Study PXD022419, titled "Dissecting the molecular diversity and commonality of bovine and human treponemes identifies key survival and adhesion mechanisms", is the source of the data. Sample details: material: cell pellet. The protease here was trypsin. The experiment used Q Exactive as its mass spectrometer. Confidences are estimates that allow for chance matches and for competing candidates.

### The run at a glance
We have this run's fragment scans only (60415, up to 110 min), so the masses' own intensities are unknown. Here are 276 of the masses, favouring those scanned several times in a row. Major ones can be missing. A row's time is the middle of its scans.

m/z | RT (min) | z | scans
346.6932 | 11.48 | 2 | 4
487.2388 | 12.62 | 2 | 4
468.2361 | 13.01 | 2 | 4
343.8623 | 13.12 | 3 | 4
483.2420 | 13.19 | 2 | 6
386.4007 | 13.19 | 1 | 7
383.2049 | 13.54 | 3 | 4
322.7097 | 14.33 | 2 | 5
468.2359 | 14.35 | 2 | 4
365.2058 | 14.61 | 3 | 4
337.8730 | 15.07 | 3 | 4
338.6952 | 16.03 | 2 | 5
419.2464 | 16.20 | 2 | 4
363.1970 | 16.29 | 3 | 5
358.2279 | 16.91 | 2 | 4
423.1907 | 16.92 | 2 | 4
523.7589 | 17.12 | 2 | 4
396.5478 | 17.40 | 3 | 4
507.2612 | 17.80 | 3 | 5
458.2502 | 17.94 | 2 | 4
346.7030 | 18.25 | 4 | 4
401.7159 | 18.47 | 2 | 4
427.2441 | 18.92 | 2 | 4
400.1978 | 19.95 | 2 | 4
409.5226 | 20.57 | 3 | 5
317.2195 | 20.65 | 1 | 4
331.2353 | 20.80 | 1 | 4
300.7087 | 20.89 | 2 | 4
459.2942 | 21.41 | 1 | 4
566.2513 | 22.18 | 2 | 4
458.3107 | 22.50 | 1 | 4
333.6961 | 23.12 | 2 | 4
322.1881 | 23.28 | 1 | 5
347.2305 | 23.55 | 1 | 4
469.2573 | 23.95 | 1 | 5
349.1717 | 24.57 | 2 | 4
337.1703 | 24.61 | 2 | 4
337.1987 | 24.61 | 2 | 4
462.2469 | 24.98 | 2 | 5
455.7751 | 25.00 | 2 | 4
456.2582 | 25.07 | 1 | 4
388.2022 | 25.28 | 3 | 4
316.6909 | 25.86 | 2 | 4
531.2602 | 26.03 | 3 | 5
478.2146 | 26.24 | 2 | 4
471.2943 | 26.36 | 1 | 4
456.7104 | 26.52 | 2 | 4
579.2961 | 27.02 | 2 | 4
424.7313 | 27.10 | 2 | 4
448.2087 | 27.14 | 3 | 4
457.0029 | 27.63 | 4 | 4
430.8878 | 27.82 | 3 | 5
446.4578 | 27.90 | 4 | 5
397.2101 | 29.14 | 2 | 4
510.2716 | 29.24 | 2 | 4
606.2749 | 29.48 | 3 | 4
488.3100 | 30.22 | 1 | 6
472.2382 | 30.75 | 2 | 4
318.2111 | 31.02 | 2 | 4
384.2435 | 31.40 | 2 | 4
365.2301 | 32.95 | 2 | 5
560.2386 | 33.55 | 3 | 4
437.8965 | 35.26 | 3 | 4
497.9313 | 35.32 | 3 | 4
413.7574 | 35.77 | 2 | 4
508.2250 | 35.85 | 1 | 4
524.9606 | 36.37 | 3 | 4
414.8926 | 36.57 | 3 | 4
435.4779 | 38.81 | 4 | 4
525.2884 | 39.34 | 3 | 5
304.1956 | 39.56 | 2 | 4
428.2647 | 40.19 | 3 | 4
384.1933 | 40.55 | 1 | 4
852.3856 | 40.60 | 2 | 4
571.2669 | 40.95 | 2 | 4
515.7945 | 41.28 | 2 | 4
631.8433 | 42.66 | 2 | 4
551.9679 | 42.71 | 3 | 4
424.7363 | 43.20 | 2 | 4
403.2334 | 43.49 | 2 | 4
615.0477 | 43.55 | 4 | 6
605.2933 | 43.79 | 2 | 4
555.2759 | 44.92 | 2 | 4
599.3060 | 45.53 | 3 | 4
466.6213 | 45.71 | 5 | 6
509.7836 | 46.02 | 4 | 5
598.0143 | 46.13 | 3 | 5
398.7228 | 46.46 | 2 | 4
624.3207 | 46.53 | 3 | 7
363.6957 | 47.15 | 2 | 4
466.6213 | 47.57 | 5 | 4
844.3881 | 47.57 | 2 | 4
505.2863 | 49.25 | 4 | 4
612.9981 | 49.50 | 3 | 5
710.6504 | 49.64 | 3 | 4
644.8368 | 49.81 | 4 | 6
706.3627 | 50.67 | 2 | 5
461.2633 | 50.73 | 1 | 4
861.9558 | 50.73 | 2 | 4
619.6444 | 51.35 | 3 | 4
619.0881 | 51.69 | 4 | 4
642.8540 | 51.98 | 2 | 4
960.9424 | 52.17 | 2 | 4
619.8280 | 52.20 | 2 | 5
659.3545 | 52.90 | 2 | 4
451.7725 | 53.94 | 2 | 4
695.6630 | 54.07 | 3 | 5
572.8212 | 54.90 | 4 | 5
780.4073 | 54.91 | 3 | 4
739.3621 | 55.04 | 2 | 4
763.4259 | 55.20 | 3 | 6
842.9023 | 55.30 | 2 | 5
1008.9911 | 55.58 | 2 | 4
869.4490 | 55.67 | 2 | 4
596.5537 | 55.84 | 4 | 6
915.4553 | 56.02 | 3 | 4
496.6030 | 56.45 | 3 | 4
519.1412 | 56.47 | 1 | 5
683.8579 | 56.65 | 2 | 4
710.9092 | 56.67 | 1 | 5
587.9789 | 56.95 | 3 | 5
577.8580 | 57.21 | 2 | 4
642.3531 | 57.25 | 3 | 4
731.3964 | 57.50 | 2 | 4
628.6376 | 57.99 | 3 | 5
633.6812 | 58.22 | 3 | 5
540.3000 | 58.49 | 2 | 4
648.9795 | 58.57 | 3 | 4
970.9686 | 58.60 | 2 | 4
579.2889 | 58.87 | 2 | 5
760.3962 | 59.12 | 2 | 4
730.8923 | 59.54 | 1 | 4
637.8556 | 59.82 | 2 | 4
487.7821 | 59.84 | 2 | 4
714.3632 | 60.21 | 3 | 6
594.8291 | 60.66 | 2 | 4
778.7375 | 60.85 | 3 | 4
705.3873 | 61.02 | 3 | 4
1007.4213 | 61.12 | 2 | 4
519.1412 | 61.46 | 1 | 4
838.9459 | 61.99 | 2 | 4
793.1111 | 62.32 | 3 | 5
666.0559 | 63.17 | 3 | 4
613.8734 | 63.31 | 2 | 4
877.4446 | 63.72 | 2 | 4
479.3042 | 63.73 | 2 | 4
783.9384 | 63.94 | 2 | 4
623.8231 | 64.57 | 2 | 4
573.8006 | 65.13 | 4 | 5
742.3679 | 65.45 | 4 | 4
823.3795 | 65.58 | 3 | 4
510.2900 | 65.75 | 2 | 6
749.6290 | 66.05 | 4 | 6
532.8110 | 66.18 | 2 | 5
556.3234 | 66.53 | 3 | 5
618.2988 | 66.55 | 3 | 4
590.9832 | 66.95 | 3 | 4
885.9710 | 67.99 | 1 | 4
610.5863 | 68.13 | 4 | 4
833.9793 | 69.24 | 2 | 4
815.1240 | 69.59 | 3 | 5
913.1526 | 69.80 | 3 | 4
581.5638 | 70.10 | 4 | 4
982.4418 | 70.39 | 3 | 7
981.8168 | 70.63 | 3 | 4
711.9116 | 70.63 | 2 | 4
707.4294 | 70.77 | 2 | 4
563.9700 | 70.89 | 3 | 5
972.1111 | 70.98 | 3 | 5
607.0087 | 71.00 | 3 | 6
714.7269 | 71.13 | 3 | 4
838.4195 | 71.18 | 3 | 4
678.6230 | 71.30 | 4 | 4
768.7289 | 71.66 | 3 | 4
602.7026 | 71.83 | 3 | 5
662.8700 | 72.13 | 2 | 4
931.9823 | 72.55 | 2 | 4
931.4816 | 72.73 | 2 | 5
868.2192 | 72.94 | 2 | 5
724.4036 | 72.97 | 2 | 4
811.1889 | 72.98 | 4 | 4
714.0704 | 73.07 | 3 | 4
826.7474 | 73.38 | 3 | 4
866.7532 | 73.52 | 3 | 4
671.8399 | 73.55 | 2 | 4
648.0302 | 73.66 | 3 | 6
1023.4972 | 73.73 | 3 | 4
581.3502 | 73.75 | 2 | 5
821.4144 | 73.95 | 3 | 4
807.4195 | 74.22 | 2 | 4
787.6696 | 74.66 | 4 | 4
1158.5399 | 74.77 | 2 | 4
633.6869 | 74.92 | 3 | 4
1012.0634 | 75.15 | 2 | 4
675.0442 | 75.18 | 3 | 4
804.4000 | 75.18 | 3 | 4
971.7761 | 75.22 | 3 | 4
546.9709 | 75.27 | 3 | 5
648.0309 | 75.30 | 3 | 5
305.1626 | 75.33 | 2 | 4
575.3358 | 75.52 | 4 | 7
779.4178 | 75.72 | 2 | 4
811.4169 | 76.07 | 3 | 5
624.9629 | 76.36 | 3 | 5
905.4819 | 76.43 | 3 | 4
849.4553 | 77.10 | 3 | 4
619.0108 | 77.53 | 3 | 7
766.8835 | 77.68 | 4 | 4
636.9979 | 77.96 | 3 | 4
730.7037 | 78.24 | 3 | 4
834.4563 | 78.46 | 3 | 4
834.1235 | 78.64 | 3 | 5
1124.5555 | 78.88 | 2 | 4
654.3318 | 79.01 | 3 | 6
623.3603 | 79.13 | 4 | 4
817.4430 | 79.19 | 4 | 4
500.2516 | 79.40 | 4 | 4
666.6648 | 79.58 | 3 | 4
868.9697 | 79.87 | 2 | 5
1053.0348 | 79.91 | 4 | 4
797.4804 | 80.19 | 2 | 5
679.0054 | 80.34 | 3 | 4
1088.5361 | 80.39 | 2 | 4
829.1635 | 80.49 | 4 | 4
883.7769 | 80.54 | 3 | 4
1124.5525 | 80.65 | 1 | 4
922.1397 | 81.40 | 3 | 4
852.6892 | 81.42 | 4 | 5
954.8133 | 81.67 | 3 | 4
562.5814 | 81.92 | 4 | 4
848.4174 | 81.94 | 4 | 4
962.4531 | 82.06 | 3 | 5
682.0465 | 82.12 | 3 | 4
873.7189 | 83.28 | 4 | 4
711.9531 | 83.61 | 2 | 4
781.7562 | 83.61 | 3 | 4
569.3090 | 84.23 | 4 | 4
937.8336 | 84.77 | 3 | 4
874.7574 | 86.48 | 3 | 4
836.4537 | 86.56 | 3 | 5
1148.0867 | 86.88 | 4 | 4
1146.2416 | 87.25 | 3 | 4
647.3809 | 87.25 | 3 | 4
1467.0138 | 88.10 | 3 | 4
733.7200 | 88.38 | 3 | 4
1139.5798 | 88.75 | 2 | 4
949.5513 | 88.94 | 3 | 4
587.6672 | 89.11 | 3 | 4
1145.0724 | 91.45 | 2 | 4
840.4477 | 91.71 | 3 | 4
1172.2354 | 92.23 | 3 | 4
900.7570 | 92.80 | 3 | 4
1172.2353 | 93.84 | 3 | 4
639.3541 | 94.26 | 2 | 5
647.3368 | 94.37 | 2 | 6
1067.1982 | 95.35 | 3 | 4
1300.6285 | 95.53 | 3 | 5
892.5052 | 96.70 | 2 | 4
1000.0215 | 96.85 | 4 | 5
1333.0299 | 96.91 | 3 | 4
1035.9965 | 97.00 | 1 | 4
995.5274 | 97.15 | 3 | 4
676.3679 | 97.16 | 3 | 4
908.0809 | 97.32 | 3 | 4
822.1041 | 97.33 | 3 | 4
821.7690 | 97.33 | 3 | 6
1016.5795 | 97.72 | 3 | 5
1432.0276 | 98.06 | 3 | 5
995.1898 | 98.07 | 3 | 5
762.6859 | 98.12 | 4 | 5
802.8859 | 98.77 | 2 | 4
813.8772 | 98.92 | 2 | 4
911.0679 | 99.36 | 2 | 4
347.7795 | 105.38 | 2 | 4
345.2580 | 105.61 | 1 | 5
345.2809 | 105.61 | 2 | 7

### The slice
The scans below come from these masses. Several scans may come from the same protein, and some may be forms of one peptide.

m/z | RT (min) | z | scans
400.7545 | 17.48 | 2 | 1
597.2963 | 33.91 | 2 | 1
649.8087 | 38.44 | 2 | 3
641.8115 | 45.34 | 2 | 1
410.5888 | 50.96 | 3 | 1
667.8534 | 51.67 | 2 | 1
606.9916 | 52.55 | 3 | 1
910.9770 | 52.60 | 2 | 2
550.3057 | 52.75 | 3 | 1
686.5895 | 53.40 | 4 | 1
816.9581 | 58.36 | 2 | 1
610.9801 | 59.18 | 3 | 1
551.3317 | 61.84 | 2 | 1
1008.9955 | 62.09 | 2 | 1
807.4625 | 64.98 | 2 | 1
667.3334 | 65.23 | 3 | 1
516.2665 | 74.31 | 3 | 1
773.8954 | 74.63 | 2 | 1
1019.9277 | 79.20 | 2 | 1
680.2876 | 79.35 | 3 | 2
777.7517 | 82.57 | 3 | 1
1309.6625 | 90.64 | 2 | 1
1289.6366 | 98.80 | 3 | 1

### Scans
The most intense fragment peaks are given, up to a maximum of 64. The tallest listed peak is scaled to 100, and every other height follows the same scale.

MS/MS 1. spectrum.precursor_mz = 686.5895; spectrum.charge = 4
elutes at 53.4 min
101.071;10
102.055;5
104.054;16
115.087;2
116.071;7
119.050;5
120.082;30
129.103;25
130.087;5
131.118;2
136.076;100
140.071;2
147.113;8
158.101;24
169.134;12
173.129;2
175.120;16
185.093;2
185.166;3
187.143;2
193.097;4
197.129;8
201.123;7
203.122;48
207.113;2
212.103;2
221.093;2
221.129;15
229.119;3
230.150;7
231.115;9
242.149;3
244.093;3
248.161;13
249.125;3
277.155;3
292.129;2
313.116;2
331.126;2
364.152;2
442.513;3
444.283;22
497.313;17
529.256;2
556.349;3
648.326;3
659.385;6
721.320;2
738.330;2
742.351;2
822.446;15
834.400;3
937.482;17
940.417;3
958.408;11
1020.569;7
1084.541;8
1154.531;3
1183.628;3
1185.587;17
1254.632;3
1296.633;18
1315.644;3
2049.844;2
Leading candidate: YGYTKETDPVYLQTFDYNELKR
Match confidence: 0.90
Fragment ions: y1 (175.120), y5 (659.385), y6 (822.446), y7 (937.482), y8 (1084.541), y9 (1185.587), b2 (221.093), b6 (742.351), b8 (958.408), b10 (1154.531), y10-NH3 (1296.633), y10-H2O++ (648.326), b8-H2O (940.417), a2 (193.097), PV-CO internal (169.134), PV internal (197.129), TF-CO internal (221.129), TK internal (230.150), LQ internal (242.149), NE internal (244.093), TF internal (249.125), YL internal (277.155), TFD internal (364.152), Q immonium (101.071), E immonium (102.055), F immonium (120.082), Y immonium (136.076)

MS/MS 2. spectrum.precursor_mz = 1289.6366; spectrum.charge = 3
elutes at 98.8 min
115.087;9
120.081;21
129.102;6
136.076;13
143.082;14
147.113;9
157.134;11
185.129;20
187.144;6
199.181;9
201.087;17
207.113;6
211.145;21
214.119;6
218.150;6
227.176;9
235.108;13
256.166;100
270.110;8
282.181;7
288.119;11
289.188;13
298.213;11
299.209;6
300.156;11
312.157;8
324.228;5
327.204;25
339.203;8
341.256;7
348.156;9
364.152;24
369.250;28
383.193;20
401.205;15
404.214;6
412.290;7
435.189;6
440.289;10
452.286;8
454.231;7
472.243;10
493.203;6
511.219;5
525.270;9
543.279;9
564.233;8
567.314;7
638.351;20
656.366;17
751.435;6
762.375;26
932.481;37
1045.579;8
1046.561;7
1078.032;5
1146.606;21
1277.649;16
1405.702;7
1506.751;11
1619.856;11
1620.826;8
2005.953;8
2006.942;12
Leading candidate: AAILADTIAEYAEFFSFGTNDLTQMTLGISRDDAAK
Match confidence: 0.99
Fragment ions: y1 (147.113), y2 (218.150), y3 (289.188), y4 (404.214), y7 (762.375), y9 (932.481), y10 (1045.579), y11 (1146.606), y12 (1277.649), y13 (1405.702), y14 (1506.751), y15 (1619.856), b2 (143.082), b3 (256.166), b4 (369.250), b5 (440.289), b7 (656.366), y1-H2O (129.102), b7-H2O (638.351), b8-H2O (751.435), a2 (115.087), a4 (341.256), a5 (412.290), AI-CO internal (157.134), AI internal (185.129), IL-CO internal (199.181), AE internal (201.087), YA-CO internal (207.113), IL internal (227.176), YA internal (235.108), ADT-H2O internal (270.110), ADT internal (288.119), AIL internal (298.213), LAD internal (300.156), AEF internal (348.156), AEY internal (364.152), LADT internal (401.205), AEYA internal (435.189), YAEF internal (511.219), F immonium (120.081), Y immonium (136.076)

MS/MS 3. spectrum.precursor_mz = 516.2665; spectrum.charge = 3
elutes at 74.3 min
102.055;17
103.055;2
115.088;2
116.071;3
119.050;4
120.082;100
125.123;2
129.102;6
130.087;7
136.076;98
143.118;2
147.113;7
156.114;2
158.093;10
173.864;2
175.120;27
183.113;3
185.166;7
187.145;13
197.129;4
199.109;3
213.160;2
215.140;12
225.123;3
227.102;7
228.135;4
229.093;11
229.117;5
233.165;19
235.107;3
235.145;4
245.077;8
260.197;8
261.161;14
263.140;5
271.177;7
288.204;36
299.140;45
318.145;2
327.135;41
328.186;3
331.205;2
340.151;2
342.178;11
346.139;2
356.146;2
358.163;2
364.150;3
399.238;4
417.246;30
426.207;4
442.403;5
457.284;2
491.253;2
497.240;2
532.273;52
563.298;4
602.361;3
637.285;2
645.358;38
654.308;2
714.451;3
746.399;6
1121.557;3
Leading candidate: YYVIDFTLDELR
Match confidence: 0.99
Fragment ions: y1 (175.120), y2 (288.204), y3 (417.246), y4 (532.273), y5 (645.358), y6 (746.399), b2 (327.135), b3 (426.207), b5 (654.308), y1-NH3 (158.093), y2-NH3 (271.177), y3-H2O (399.238), a2 (299.140), VI-CO internal (185.166), TL-CO internal (187.145), TL-H2O internal (197.129), VI internal (213.160), TL internal (215.140), ID internal (229.117), YV-CO internal (235.145), DE internal (245.077), YV internal (263.140), VID internal (328.186), LDE-H2O internal (340.151), DFT-H2O internal (346.139), LDE internal (358.163), DFT internal (364.150), YVID internal (491.253), E immonium (102.055), F immonium (120.082), Y immonium (136.076)

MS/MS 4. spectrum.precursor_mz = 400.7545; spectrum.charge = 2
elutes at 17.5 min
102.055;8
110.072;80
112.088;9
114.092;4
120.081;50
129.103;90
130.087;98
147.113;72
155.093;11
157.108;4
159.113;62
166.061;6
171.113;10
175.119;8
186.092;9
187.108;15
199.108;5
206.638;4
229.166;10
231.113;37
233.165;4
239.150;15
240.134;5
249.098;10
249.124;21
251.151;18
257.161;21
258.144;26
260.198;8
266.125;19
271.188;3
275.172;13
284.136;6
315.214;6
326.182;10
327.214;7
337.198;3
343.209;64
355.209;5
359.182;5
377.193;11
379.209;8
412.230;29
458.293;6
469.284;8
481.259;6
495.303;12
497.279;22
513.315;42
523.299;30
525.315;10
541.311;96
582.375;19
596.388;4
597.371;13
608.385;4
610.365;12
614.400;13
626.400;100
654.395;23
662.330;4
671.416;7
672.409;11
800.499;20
Leading candidate: SVRPTLK
Match confidence: 0.95
Fragment ions: y1 (147.113), y2 (260.198), y5 (614.400), b2 (187.108), b3 (343.209), b5 (541.311), b6 (654.395), y1-H2O (129.103), y1-NH3 (130.087), y5-H2O (596.388), y5-NH3 (597.371), b3-NH3 (326.182), b5-H2O (523.299), a2 (159.113), a3 (315.214), a5 (513.315), a6 (626.400), p (800.499), RPT-H2O internal (337.198), RPT internal (355.209), R-NH3 immonium (112.088)

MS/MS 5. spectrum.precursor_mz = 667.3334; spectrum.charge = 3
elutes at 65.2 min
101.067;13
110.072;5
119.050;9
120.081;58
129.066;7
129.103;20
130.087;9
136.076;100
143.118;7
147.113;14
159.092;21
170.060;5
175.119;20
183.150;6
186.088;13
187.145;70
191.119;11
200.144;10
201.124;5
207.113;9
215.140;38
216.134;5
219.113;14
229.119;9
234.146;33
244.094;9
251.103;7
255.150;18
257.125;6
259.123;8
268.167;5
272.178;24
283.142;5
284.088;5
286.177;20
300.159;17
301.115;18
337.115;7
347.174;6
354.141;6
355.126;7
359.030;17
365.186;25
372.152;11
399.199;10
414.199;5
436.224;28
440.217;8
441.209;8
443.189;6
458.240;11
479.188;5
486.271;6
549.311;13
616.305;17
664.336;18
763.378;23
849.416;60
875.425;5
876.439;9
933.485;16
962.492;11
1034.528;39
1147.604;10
Leading candidate: TLAFAQGADYLGQDLAMSK
Match confidence: 0.99
Fragment ions: y1 (147.113), y2 (234.146), y3 (365.186), y4 (436.224), y5 (549.311), y6 (664.336), y8 (849.416), y9 (962.492), b2 (215.140), b3 (286.177), b9 (875.425), y1-H2O (129.103), y1-NH3 (130.087), y2-H2O (216.134), y3-H2O (347.174), b3-H2O (268.167), b5-H2O (486.271), a2 (187.145), GA internal (129.066), QG internal (186.088), AF-CO internal (191.119), DL-CO internal (201.124), AF internal (219.113), DL internal (229.119), QD internal (244.094), AQG internal (257.125), DLA internal (300.159), GQD internal (301.115), QGAD internal (372.152), LGQD internal (414.199), F immonium (120.081), Y immonium (136.076)
Likely interfering peptide: WLTGLFGTPADR [z=2] - y1 (175.119), b4 (458.240), y6 (616.305), y7 (763.378), y9 (933.485), y10 (1034.528)

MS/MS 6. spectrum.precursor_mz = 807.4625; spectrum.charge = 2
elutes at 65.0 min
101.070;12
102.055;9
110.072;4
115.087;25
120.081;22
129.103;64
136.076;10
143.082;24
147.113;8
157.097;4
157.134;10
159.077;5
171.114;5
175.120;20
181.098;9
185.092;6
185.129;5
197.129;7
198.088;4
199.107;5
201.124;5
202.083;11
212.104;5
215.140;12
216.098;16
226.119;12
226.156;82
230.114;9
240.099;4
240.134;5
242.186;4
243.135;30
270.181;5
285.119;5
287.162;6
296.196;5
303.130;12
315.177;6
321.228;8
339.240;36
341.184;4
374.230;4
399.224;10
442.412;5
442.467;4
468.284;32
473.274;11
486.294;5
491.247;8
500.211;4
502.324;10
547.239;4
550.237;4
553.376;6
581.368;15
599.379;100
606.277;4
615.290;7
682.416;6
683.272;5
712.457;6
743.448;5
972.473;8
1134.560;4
Leading candidate: AASNTGSLVTLPKLEI
Match confidence: 0.90
Fragment ions: y3 (374.230), y4 (502.324), y5 (599.379), y6 (712.457), b2 (143.082), b3 (230.114), y2-H2O (243.135), y5-H2O (581.368), b3-H2O (212.104), a2 (115.087), SNT-H2O internal (285.119), SNT internal (303.130), LPK internal (339.240), PKLE internal (468.284), E immonium (102.055)

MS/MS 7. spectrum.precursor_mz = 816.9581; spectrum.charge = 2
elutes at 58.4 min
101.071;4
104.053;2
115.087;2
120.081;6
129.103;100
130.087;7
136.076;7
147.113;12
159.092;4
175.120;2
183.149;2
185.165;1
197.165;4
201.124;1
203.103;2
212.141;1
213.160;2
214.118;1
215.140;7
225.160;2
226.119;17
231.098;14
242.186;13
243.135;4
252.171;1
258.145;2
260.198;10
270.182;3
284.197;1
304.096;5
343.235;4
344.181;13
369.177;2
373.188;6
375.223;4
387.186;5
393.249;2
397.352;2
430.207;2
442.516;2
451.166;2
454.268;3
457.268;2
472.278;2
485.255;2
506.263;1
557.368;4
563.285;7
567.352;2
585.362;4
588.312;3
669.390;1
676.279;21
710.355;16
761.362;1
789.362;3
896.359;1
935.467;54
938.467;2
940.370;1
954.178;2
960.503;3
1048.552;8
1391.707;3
Leading candidate: IKTELLPQFGMDLK
Match confidence: 0.99
Fragment ions: y1 (147.113), y2 (260.198), y3 (375.223), y4 (506.263), y5 (563.285), y6 (710.355), y8 (935.467), y9 (1048.552), b2 (242.186), b3 (343.235), b4 (472.278), b5 (585.362), y1-H2O (129.103), y1-NH3 (130.087), b2-NH3 (225.160), b4-H2O (454.268), b5-H2O (567.352), a5 (557.368), GMD internal (304.096), TEL internal (344.181), PQF internal (373.188), PQFG internal (430.207), FGMD internal (451.166), TELL internal (457.268), PQFGMD internal (676.279), Q immonium (101.071), M immonium (104.053), F immonium (120.081)

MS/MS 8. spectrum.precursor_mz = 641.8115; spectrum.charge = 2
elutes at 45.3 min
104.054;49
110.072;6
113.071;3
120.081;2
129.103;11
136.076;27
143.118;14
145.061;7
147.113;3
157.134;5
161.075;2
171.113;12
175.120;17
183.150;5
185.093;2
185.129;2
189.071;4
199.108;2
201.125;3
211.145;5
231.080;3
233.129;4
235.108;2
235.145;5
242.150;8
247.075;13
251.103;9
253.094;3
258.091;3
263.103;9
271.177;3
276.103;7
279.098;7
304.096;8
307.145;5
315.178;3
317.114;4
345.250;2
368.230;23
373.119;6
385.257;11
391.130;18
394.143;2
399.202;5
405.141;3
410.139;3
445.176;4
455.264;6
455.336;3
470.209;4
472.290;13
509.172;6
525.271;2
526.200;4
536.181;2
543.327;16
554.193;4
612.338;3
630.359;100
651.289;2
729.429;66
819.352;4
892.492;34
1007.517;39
Leading candidate: SGMDYVSASPLR
Match confidence: 0.95
Fragment ions: y1 (175.120), y3 (385.257), y4 (472.290), y5 (543.327), y6 (630.359), y7 (729.429), y8 (892.492), y9 (1007.517), b2 (145.061), b3 (276.103), b4 (391.130), b5 (554.193), y2-NH3 (271.177), y3-NH3 (368.230), y4-NH3 (455.264), b3-H2O (258.091), b4-H2O (373.119), b5-H2O (536.181), a5 (526.200), GM-CO internal (161.075), PL-CO internal (183.150), SP internal (185.093), GM internal (189.071), PL internal (211.145), MD internal (247.075), DY-CO internal (251.103), DY internal (279.098), GMD internal (304.096), MDY internal (410.139), M immonium (104.054), Y immonium (136.076)

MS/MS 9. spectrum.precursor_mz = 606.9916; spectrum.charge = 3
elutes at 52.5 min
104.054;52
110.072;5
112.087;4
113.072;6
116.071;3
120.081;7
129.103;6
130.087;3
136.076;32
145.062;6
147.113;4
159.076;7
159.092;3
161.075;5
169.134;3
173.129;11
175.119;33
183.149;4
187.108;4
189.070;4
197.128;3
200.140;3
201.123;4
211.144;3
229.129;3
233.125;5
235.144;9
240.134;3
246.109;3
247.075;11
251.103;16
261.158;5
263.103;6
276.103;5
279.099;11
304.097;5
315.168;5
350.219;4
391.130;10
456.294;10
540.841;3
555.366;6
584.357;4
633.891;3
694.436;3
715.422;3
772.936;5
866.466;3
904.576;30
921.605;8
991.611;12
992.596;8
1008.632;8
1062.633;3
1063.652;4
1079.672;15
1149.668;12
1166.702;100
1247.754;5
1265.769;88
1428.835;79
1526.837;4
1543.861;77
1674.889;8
Relative to scan 8, the neutral mass is about 536.34 Da heavier. The peaks in common include that scan's b2, b3, b4 and y1. Shifted by that mass: scan 8's y3 to 921.605 (y8 here), y4 to 1008.632 (y9 here), y5 to 1079.672 (y10 here), y6 to 1166.702 (y11 here), y7 to 1265.769 (y12 here).
Leading candidate: SGMDYVSASPLRVPIAR
Match confidence: 0.98
Fragment ions: y1 (175.119), y4 (456.294), y5 (555.366), y8 (921.605), y9 (1008.632), y10 (1079.672), y11 (1166.702), y12 (1265.769), y13 (1428.835), y14 (1543.861), y15 (1674.889), y16++ (866.466), b2 (145.062), b3 (276.103), b4 (391.130), y2-NH3 (229.129), y6-NH3 (694.436), y8-NH3 (904.576), y9-NH3 (991.611), y10-NH3 (1062.633), y11-NH3 (1149.668), y12-H2O (1247.754), y14-NH3 (1526.837), SA internal (159.076), GM-CO internal (161.075), VP-CO internal (169.134), PL-CO internal (183.149), VS internal (187.108), GM internal (189.070), VP internal (197.128), PL internal (211.144), SAS internal (246.109), MD internal (247.075), DY-CO internal (251.103), DY internal (279.099), GMD internal (304.097), M immonium (104.054), R-NH3 immonium (112.087), Y immonium (136.076)

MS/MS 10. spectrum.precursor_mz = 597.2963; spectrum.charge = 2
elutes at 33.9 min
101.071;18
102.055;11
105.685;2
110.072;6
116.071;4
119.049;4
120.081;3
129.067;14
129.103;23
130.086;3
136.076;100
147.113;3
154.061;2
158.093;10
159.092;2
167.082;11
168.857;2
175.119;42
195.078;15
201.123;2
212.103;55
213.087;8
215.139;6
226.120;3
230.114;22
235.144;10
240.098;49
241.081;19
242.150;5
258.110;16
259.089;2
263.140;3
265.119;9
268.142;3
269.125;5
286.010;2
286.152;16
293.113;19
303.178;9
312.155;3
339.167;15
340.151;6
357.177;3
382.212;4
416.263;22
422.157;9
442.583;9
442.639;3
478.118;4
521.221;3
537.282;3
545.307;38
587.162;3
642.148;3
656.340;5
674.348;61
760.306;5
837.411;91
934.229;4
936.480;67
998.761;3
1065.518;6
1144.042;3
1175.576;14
Leading candidate: QEVYEEIQR
Match confidence: 0.99
Fragment ions: y1 (175.119), y2 (303.178), y3 (416.263), y4 (545.307), y5 (674.348), y6 (837.411), y7 (936.480), y8 (1065.518), b2 (258.110), b3 (357.177), y1-NH3 (158.093), y2-NH3 (286.152), y5-H2O (656.340), b2-H2O (240.098), b2-NH3 (241.081), b3-H2O (339.167), b3-NH3 (340.151), a1 (101.071), a2 (230.114), VY-CO internal (235.144), IQ internal (242.150), VY internal (263.140), YE-CO internal (265.119), YE internal (293.113), YEE internal (422.157), EVYE internal (521.221), E immonium (102.055), Y immonium (136.076)

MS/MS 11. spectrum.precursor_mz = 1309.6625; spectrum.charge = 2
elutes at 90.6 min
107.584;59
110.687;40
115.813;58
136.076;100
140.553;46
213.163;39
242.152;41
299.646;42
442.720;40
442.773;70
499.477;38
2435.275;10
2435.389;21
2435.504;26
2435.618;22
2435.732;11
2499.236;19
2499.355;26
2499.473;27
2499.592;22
Leading candidate: no peptide assigned

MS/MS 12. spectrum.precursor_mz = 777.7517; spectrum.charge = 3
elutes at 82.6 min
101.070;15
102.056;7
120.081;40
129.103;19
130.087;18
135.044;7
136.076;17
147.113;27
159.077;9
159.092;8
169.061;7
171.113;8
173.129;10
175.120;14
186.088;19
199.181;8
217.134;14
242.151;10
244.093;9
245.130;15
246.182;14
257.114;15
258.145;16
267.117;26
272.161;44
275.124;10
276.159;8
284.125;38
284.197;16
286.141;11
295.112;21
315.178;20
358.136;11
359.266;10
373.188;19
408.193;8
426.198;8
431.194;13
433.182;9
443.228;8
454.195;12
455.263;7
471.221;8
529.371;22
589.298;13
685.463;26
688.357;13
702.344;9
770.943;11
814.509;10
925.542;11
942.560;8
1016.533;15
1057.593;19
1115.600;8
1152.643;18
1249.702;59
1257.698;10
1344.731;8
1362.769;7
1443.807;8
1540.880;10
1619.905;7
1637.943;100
Leading candidate: TGIFPADPFQSLDQEGVGLLVK
Match confidence: 0.99
Fragment ions: y1 (147.113), y2 (246.182), y3 (359.266), y5 (529.371), y7 (685.463), y8 (814.509), y9 (942.560), y10 (1057.593), y12 (1257.698), y21++ (1115.600), b2 (159.077), b3 (272.161), b7 (702.344), y1-H2O (129.103), y1-NH3 (130.087), y9-NH3 (925.542), PAD internal (284.125), GLL internal (284.197), EGV internal (286.141), PFQ internal (373.188), FPAD internal (431.194), Q immonium (101.070), E immonium (102.056), F immonium (120.081)

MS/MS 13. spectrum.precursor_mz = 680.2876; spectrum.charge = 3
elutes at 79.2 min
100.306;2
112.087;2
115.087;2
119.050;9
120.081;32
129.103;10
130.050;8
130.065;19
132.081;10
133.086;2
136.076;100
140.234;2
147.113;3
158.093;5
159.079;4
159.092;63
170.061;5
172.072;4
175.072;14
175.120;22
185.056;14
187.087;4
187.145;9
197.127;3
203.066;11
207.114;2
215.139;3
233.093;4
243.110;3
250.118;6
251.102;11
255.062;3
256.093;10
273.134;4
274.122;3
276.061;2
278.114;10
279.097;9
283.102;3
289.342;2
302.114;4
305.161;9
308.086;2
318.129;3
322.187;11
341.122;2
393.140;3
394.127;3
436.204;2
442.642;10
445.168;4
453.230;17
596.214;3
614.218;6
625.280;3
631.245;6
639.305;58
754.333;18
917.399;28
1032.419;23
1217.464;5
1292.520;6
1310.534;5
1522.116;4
Leading candidate: DSAGNWVNYDYDWMFR
Match confidence: 0.99
Fragment ions: y1 (175.120), y2 (322.187), y3 (453.230), y4 (639.305), y5 (754.333), y6 (917.399), y7 (1032.419), b2 (203.066), b5 (445.168), b6 (631.245), y1-NH3 (158.093), y2-NH3 (305.161), y3-NH3 (436.204), y9-NH3 (1292.520), b2-H2O (185.056), b3-H2O (256.093), b6-NH3 (614.218), a2 (175.072), GN internal (172.072), AGN internal (243.110), NY-CO internal (250.118), YD-CO internal (251.102), NY internal (278.114), YD internal (279.097), DW internal (302.114), WM internal (318.129), NYD internal (393.140), DYD internal (394.127), YDWM internal (596.214), R-NH3 immonium (112.087), F immonium (120.081), Y immonium (136.076), W immonium (159.092)

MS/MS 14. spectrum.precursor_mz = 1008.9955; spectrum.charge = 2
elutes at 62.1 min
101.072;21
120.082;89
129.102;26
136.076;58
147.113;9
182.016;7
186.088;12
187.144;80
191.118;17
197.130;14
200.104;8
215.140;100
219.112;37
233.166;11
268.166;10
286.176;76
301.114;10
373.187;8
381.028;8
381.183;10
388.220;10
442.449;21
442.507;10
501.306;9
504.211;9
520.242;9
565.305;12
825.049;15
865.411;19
Leading candidate: TLAFAQGADYLGQDLAM[+15.9949]SK selected as M+1
Match confidence: 0.85
Alternative assignments: anything else, 0.15
Fragment ions: y1 (147.113), y3 (381.183), y5 (565.305), y8 (865.411), b2 (215.140), b3 (286.176), y1-H2O (129.102), y4-CH4SO (388.220), y5-CH4SO (501.306), b2-H2O (197.130), b3-H2O (268.166), a2 (187.144), QG internal (186.088), AF-CO internal (191.118), AQ internal (200.104), AF internal (219.112), GQD internal (301.114), Q immonium (101.072), F immonium (120.082), Y immonium (136.076)

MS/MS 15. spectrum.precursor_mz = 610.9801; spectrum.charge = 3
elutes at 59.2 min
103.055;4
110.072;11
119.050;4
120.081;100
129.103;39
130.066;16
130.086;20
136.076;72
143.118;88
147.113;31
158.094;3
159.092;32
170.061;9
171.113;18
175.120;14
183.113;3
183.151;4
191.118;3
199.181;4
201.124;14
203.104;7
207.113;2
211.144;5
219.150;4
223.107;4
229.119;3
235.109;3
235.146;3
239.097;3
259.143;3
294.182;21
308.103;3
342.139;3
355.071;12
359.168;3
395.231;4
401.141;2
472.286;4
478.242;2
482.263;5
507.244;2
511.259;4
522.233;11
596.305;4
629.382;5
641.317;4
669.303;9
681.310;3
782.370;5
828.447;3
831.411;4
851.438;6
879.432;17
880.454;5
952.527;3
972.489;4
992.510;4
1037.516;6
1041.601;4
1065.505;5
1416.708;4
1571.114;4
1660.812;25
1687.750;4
Leading candidate: AVYSDRFPLWNSTFK
Match confidence: 0.98
Fragment ions: y1 (147.113), y2 (294.182), y3 (395.231), y4 (482.263), y5 (596.305), y13 (1660.812), y14++ (880.454), b2 (171.113), y1-H2O (129.103), y1-NH3 (130.086), a2 (143.118), PL-CO internal (183.151), PL internal (211.144), SDR internal (359.168), YSDR internal (522.233), F immonium (120.081), Y immonium (136.076), W immonium (159.092)

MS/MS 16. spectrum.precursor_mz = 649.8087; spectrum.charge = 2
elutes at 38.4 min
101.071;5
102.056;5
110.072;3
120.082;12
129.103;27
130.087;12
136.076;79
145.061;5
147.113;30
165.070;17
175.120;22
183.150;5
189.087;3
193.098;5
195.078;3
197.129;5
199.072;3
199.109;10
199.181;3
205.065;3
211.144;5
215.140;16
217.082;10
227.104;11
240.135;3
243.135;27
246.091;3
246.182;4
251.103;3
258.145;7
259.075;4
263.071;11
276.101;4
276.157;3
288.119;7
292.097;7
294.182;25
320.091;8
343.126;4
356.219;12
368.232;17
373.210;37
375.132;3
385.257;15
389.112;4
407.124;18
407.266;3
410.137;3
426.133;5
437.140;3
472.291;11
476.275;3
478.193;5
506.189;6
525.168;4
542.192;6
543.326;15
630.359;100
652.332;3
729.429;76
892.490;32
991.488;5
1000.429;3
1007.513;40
Against scan 8, the neutral mass is about 15.99 Da heavier. Recurring here: that scan's y1, y3, y4, y5, y6, y7, y8 and y9. Moved by the same mass: that scan's b3 to 292.097, b4 to 407.124.
Leading candidate: SGM[+15.9949]DYVSASPLR
Match confidence: 0.99
Fragment ions: y1 (175.120), y3 (385.257), y4 (472.291), y5 (543.326), y6 (630.359), y7 (729.429), y8 (892.490), y9 (1007.513), b2 (145.061), b3 (292.097), b4 (407.124), y3-NH3 (368.232), b4-CH4SO (343.126), b4-H2O (389.112), b5-CH4SO (506.189), PL-CO internal (183.150), GM[+15.9949] internal (205.065), PL internal (211.144), VSA-H2O internal (240.135), VSA internal (258.145), M[+15.9949]D internal (263.071), GM[+15.9949]D internal (320.091), M[+15.9949]DY internal (426.133), Y immonium (136.076)

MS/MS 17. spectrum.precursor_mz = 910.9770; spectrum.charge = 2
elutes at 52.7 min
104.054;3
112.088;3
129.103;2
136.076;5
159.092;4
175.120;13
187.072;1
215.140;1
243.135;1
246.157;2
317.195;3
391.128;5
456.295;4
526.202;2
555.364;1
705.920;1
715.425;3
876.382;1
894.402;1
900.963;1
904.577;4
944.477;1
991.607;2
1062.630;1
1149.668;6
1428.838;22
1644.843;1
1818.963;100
Leading candidate: SGMDYVSASPLRVPIAR selected as M+2
Match confidence: 0.90
Fragment ions: y1 (175.120), y2 (246.157), y4 (456.295), y5 (555.364), y13 (1428.838), b4 (391.128), b16 (1644.843), y8-NH3 (904.577), y9-NH3 (991.607), y11-NH3 (1149.668), y13-H2O++ (705.920), p (1818.963), M immonium (104.054), R-NH3 immonium (112.088), Y immonium (136.076)

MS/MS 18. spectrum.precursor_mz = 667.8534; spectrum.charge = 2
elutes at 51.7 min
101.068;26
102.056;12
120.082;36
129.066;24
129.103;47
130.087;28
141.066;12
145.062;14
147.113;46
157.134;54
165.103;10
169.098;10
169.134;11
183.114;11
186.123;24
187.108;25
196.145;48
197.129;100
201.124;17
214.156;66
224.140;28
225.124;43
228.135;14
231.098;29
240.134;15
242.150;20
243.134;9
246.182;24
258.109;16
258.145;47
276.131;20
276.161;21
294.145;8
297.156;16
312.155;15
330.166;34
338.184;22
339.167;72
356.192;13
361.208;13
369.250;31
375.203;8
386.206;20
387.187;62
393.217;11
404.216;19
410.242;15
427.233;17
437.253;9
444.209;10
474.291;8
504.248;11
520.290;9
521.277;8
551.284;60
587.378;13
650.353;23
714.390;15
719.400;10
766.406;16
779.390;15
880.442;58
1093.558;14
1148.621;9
Leading candidate: QLNVTEVFQEK
Match confidence: 0.99
Fragment ions: y1 (147.113), y3 (404.216), y4 (551.284), y5 (650.353), y6 (779.390), y7 (880.442), y9 (1093.558), b2 (242.150), b3 (356.192), y1-H2O (129.103), y1-NH3 (130.087), y2-H2O (258.145), y3-H2O (386.206), y3-NH3 (387.187), b2-H2O (224.140), b2-NH3 (225.124), b3-H2O (338.184), b3-NH3 (339.167), b4-H2O (437.253), b7-H2O (766.406), a2 (214.156), VT-H2O internal (183.114), VT internal (201.124), LN internal (228.135), TE internal (231.098), QE internal (258.109), VTE-H2O internal (312.155), VTE internal (330.166), VFQ internal (375.203), NVTE internal (444.209), EVFQ internal (504.248), E immonium (102.056), F immonium (120.082)

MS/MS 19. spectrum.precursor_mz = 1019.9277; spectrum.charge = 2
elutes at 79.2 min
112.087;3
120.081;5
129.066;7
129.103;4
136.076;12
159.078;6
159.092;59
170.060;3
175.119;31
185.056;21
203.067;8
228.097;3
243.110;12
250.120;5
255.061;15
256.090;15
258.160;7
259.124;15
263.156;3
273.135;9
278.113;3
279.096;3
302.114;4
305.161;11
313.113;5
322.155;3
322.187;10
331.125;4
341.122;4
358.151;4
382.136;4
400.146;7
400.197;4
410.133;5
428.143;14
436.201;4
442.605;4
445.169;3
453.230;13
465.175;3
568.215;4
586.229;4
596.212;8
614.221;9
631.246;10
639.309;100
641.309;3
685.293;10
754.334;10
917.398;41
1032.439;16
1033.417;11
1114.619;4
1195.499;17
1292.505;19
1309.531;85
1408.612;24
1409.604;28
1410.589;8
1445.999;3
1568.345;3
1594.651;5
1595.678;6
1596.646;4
Same neutral mass as scan 13, in a different charge state and at about the same time. The peaks in common include scan 13's b5, b6, y1, y2, y3, y4, y5 and y6.
Leading candidate: DSAGNWVNYDYDWMFR
Match confidence: 0.99
Fragment ions: y1 (175.119), y2 (322.187), y3 (453.230), y4 (639.309), y5 (754.334), y6 (917.398), y8 (1195.499), y9 (1309.531), y10 (1408.612), b2 (203.067), b4 (331.125), b5 (445.169), b6 (631.246), y2-NH3 (305.161), y3-NH3 (436.201), y9-NH3 (1292.505), b2-H2O (185.056), b3-H2O (256.090), b4-H2O (313.113), b5-NH3 (428.143), b6-NH3 (614.221), AG internal (129.066), SA internal (159.078), AGN internal (243.110), NY-CO internal (250.120), NY internal (278.113), YD internal (279.096), DW internal (302.114), GNW internal (358.151), NWV internal (400.197), YDW internal (465.175), R-NH3 immonium (112.087), F immonium (120.081), Y immonium (136.076), W immonium (159.092), y10 isotope (1409.604)

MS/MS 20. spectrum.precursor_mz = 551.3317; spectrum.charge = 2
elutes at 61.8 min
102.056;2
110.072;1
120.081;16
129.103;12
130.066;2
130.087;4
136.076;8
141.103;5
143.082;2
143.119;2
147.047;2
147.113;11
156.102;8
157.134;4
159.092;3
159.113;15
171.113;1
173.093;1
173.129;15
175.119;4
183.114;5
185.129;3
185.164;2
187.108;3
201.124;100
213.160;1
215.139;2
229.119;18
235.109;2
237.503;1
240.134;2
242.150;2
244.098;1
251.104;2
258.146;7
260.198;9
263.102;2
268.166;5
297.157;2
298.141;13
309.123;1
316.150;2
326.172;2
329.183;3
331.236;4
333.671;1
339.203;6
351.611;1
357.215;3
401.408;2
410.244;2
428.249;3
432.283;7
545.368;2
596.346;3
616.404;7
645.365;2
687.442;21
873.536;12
Leading candidate: DISVAALTALK
Match confidence: 0.99
Fragment ions: y1 (147.113), y2 (260.198), y3 (331.236), y4 (432.283), y5 (545.368), y6 (616.404), y7 (687.442), y9 (873.536), b2 (229.119), b3 (316.150), y1-H2O (129.103), y1-NH3 (130.087), b3-H2O (298.141), a2 (201.124), AA internal (143.082), VA-CO internal (143.119), AL-CO internal (157.134), SV-CO internal (159.113), VA internal (171.113), TA internal (173.093), AL internal (185.129), SV internal (187.108), LT internal (215.139), SVA-H2O internal (240.134), VAA internal (242.150), SVA internal (258.146), SVAA internal (329.183), AALT internal (357.215)

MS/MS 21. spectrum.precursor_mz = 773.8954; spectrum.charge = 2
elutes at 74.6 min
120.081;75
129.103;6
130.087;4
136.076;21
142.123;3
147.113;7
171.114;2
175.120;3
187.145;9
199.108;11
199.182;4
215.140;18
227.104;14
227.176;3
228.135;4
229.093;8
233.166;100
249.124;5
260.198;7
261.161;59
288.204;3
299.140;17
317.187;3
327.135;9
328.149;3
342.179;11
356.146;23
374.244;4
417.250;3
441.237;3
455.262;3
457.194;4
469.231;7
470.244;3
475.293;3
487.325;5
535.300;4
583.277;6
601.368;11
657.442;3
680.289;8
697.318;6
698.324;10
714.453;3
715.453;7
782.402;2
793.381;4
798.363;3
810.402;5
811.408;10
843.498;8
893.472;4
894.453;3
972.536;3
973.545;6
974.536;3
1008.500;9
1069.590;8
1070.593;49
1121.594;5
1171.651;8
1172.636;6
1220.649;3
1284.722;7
The same neutral mass as scan 3, in a different charge state and at about the same time. Recurring here: that scan's b2, y1, y2 and y3.
Leading candidate: YYVIDFTLDELR
Match confidence: 0.99
Fragment ions: y1 (175.120), y2 (288.204), y3 (417.250), y7 (893.472), y8 (1008.500), y9 (1121.594), y10 (1220.649), b2 (327.135), a2 (299.140), F immonium (120.081), Y immonium (136.076)
Likely interfering peptide: FIITPEEINNILK [z=2] - y1 (147.113), y2 (260.198), b2 (261.161), b3 (374.244), b4 (475.293), y4 (487.325), y5 (601.368), y6 (714.453), y7 (843.498), y8 (972.536), y9 (1069.590)

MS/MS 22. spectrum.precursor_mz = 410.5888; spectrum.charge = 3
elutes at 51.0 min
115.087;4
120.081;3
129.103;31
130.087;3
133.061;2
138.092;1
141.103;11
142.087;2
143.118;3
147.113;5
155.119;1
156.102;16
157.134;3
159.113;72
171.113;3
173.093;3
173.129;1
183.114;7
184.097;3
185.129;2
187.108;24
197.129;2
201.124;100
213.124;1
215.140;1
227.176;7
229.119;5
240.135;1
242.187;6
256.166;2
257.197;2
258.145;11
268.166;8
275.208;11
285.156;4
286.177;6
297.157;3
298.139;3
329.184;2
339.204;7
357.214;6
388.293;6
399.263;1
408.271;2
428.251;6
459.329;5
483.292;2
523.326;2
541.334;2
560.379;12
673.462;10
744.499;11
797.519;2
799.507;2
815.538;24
Relative to scan 20, the neutral mass is about 128.10 Da heavier. Shared peaks include that scan's b2 and y1. Shifted by that mass: scan 20's y2 to 388.293 (y3 here), y3 to 459.329 (y4 here), y4 to 560.379 (y5 here), y5 to 673.462 (y6 here), y6 to 744.499 (y7 here).
Leading candidate: DISVAALTALKK
Match confidence: 0.99
Fragment ions: y1 (147.113), y2 (275.208), y3 (388.293), y4 (459.329), y5 (560.379), y6 (673.462), y7 (744.499), y8 (815.538), y8++ (408.271), b2 (229.119), y1-H2O (129.103), y1-NH3 (130.087), y2-H2O (257.197), y8-H2O (797.519), y8-H2O++ (399.263), b3-H2O (298.139), a2 (201.124), VA-CO internal (143.118), AL-CO internal (157.134), SV-CO internal (159.113), VA internal (171.113), TA internal (173.093), AL internal (185.129), SV internal (187.108), LT-H2O internal (197.129), LT internal (215.140), SVA-H2O internal (240.135), LK internal (242.187), AAL internal (256.166), SVA internal (258.145), ALT-H2O internal (268.166), ALT internal (286.177), SVAA internal (329.184), AALT internal (357.214)

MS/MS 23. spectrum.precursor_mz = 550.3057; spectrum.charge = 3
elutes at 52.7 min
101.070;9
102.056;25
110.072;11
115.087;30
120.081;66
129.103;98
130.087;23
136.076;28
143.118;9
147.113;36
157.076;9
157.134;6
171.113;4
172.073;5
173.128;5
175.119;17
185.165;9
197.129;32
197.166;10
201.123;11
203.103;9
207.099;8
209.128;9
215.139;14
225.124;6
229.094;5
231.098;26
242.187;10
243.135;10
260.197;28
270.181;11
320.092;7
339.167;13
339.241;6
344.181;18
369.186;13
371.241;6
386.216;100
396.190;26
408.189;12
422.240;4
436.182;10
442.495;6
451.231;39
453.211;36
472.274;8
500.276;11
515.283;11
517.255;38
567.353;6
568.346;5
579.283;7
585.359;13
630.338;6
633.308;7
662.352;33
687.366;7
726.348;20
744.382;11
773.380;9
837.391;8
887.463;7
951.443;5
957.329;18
Compared with scan 7, this peptide measures about 15.99 Da heavier. Recurring here: that scan's b2, b4, b5, y1 and y2. Shifted by that mass: scan 7's y5 to 579.283, y6 to 726.348, y8 to 951.443.
Leading candidate: IKTELLPQFGM[+15.9949]DLK
Match confidence: 0.99
Fragment ions: y1 (147.113), y2 (260.197), y5 (579.283), y6 (726.348), y8 (951.443), b2 (242.187), b4 (472.274), b5 (585.359), y1-H2O (129.103), y1-NH3 (130.087), y5-CH4SO (515.283), y6-CH4SO (662.352), y7-NH3 (837.391), y8-CH4SO (887.463), b5-H2O (567.353), GM[+15.9949]D internal (320.092), TEL internal (344.181), Q immonium (101.070), E immonium (102.056), F immonium (120.081)

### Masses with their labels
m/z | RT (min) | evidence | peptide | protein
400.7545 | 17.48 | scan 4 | SVRPTLK | ppdK
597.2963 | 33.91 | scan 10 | QEVYEEIQR | csrA
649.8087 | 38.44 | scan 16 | SGM[+15.9949]DYVSASPLR | ppdK
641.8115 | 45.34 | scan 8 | SGMDYVSASPLR | ppdK
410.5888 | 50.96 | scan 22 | DISVAALTALKK | glpQ
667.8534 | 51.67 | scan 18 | QLNVTEVFQEK | glpQ
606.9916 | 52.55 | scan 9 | SGMDYVSASPLRVPIAR | ppdK
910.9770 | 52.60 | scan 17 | SGMDYVSASPLRVPIAR selected as M+2 | ppdK
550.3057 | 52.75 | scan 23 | IKTELLPQFGM[+15.9949]DLK | glpQ
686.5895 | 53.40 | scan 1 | YGYTKETDPVYLQTFDYNELKR | glpQ
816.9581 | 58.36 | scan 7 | IKTELLPQFGMDLK | glpQ
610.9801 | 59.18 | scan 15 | AVYSDRFPLWNSTFK | glpQ
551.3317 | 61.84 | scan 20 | DISVAALTALK | glpQ
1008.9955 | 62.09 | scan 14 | TLAFAQGADYLGQDLAM[+15.9949]SK selected as M+1 | glpQ
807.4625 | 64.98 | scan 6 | AASNTGSLVTLPKLEI | csrA
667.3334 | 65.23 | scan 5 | TLAFAQGADYLGQDLAMSK | glpQ
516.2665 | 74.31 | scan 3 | YYVIDFTLDELR | glpQ
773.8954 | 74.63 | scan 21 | YYVIDFTLDELR | glpQ
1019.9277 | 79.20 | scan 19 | DSAGNWVNYDYDWMFR | glpQ
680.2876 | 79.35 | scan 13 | DSAGNWVNYDYDWMFR | glpQ
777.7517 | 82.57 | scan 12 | TGIFPADPFQSLDQEGVGLLVK | ppdK
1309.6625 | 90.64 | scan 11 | unknown | -
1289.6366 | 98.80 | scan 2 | AAILADTIAEYAEFFSFGTNDLTQMTLGISRDDAAK | ppdK

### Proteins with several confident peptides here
- Scans 1, 3, 5, 7, 13, 14, 15, 18, 19, 20, 21, 22 and 23: 9 peptides of glycerophosphodiester phosphodiesterase (glpQ, A0A0B7GSJ1, Treponema phagedenis). These scans cover residues 47-65, 97-119, 125-139, 179-226 and 243-258 of its 357 residues.
- Scans 2, 4, 8, 9, 12, 16 and 17: 5 peptides of Pyruvate, phosphate dikinase (ppdK, A0A0B7GVS2, Treponema phagedenis). These scans cover residues 766-801, 812-833, 841-847 and 867-883 of its 896 residues.
- Scans 6 and 10: 2 peptides of Translational regulator CsrA (csrA, A0A0B7GY67, Treponema phagedenis). These scans cover residues 45-53 and 57-72 of its 72 residues.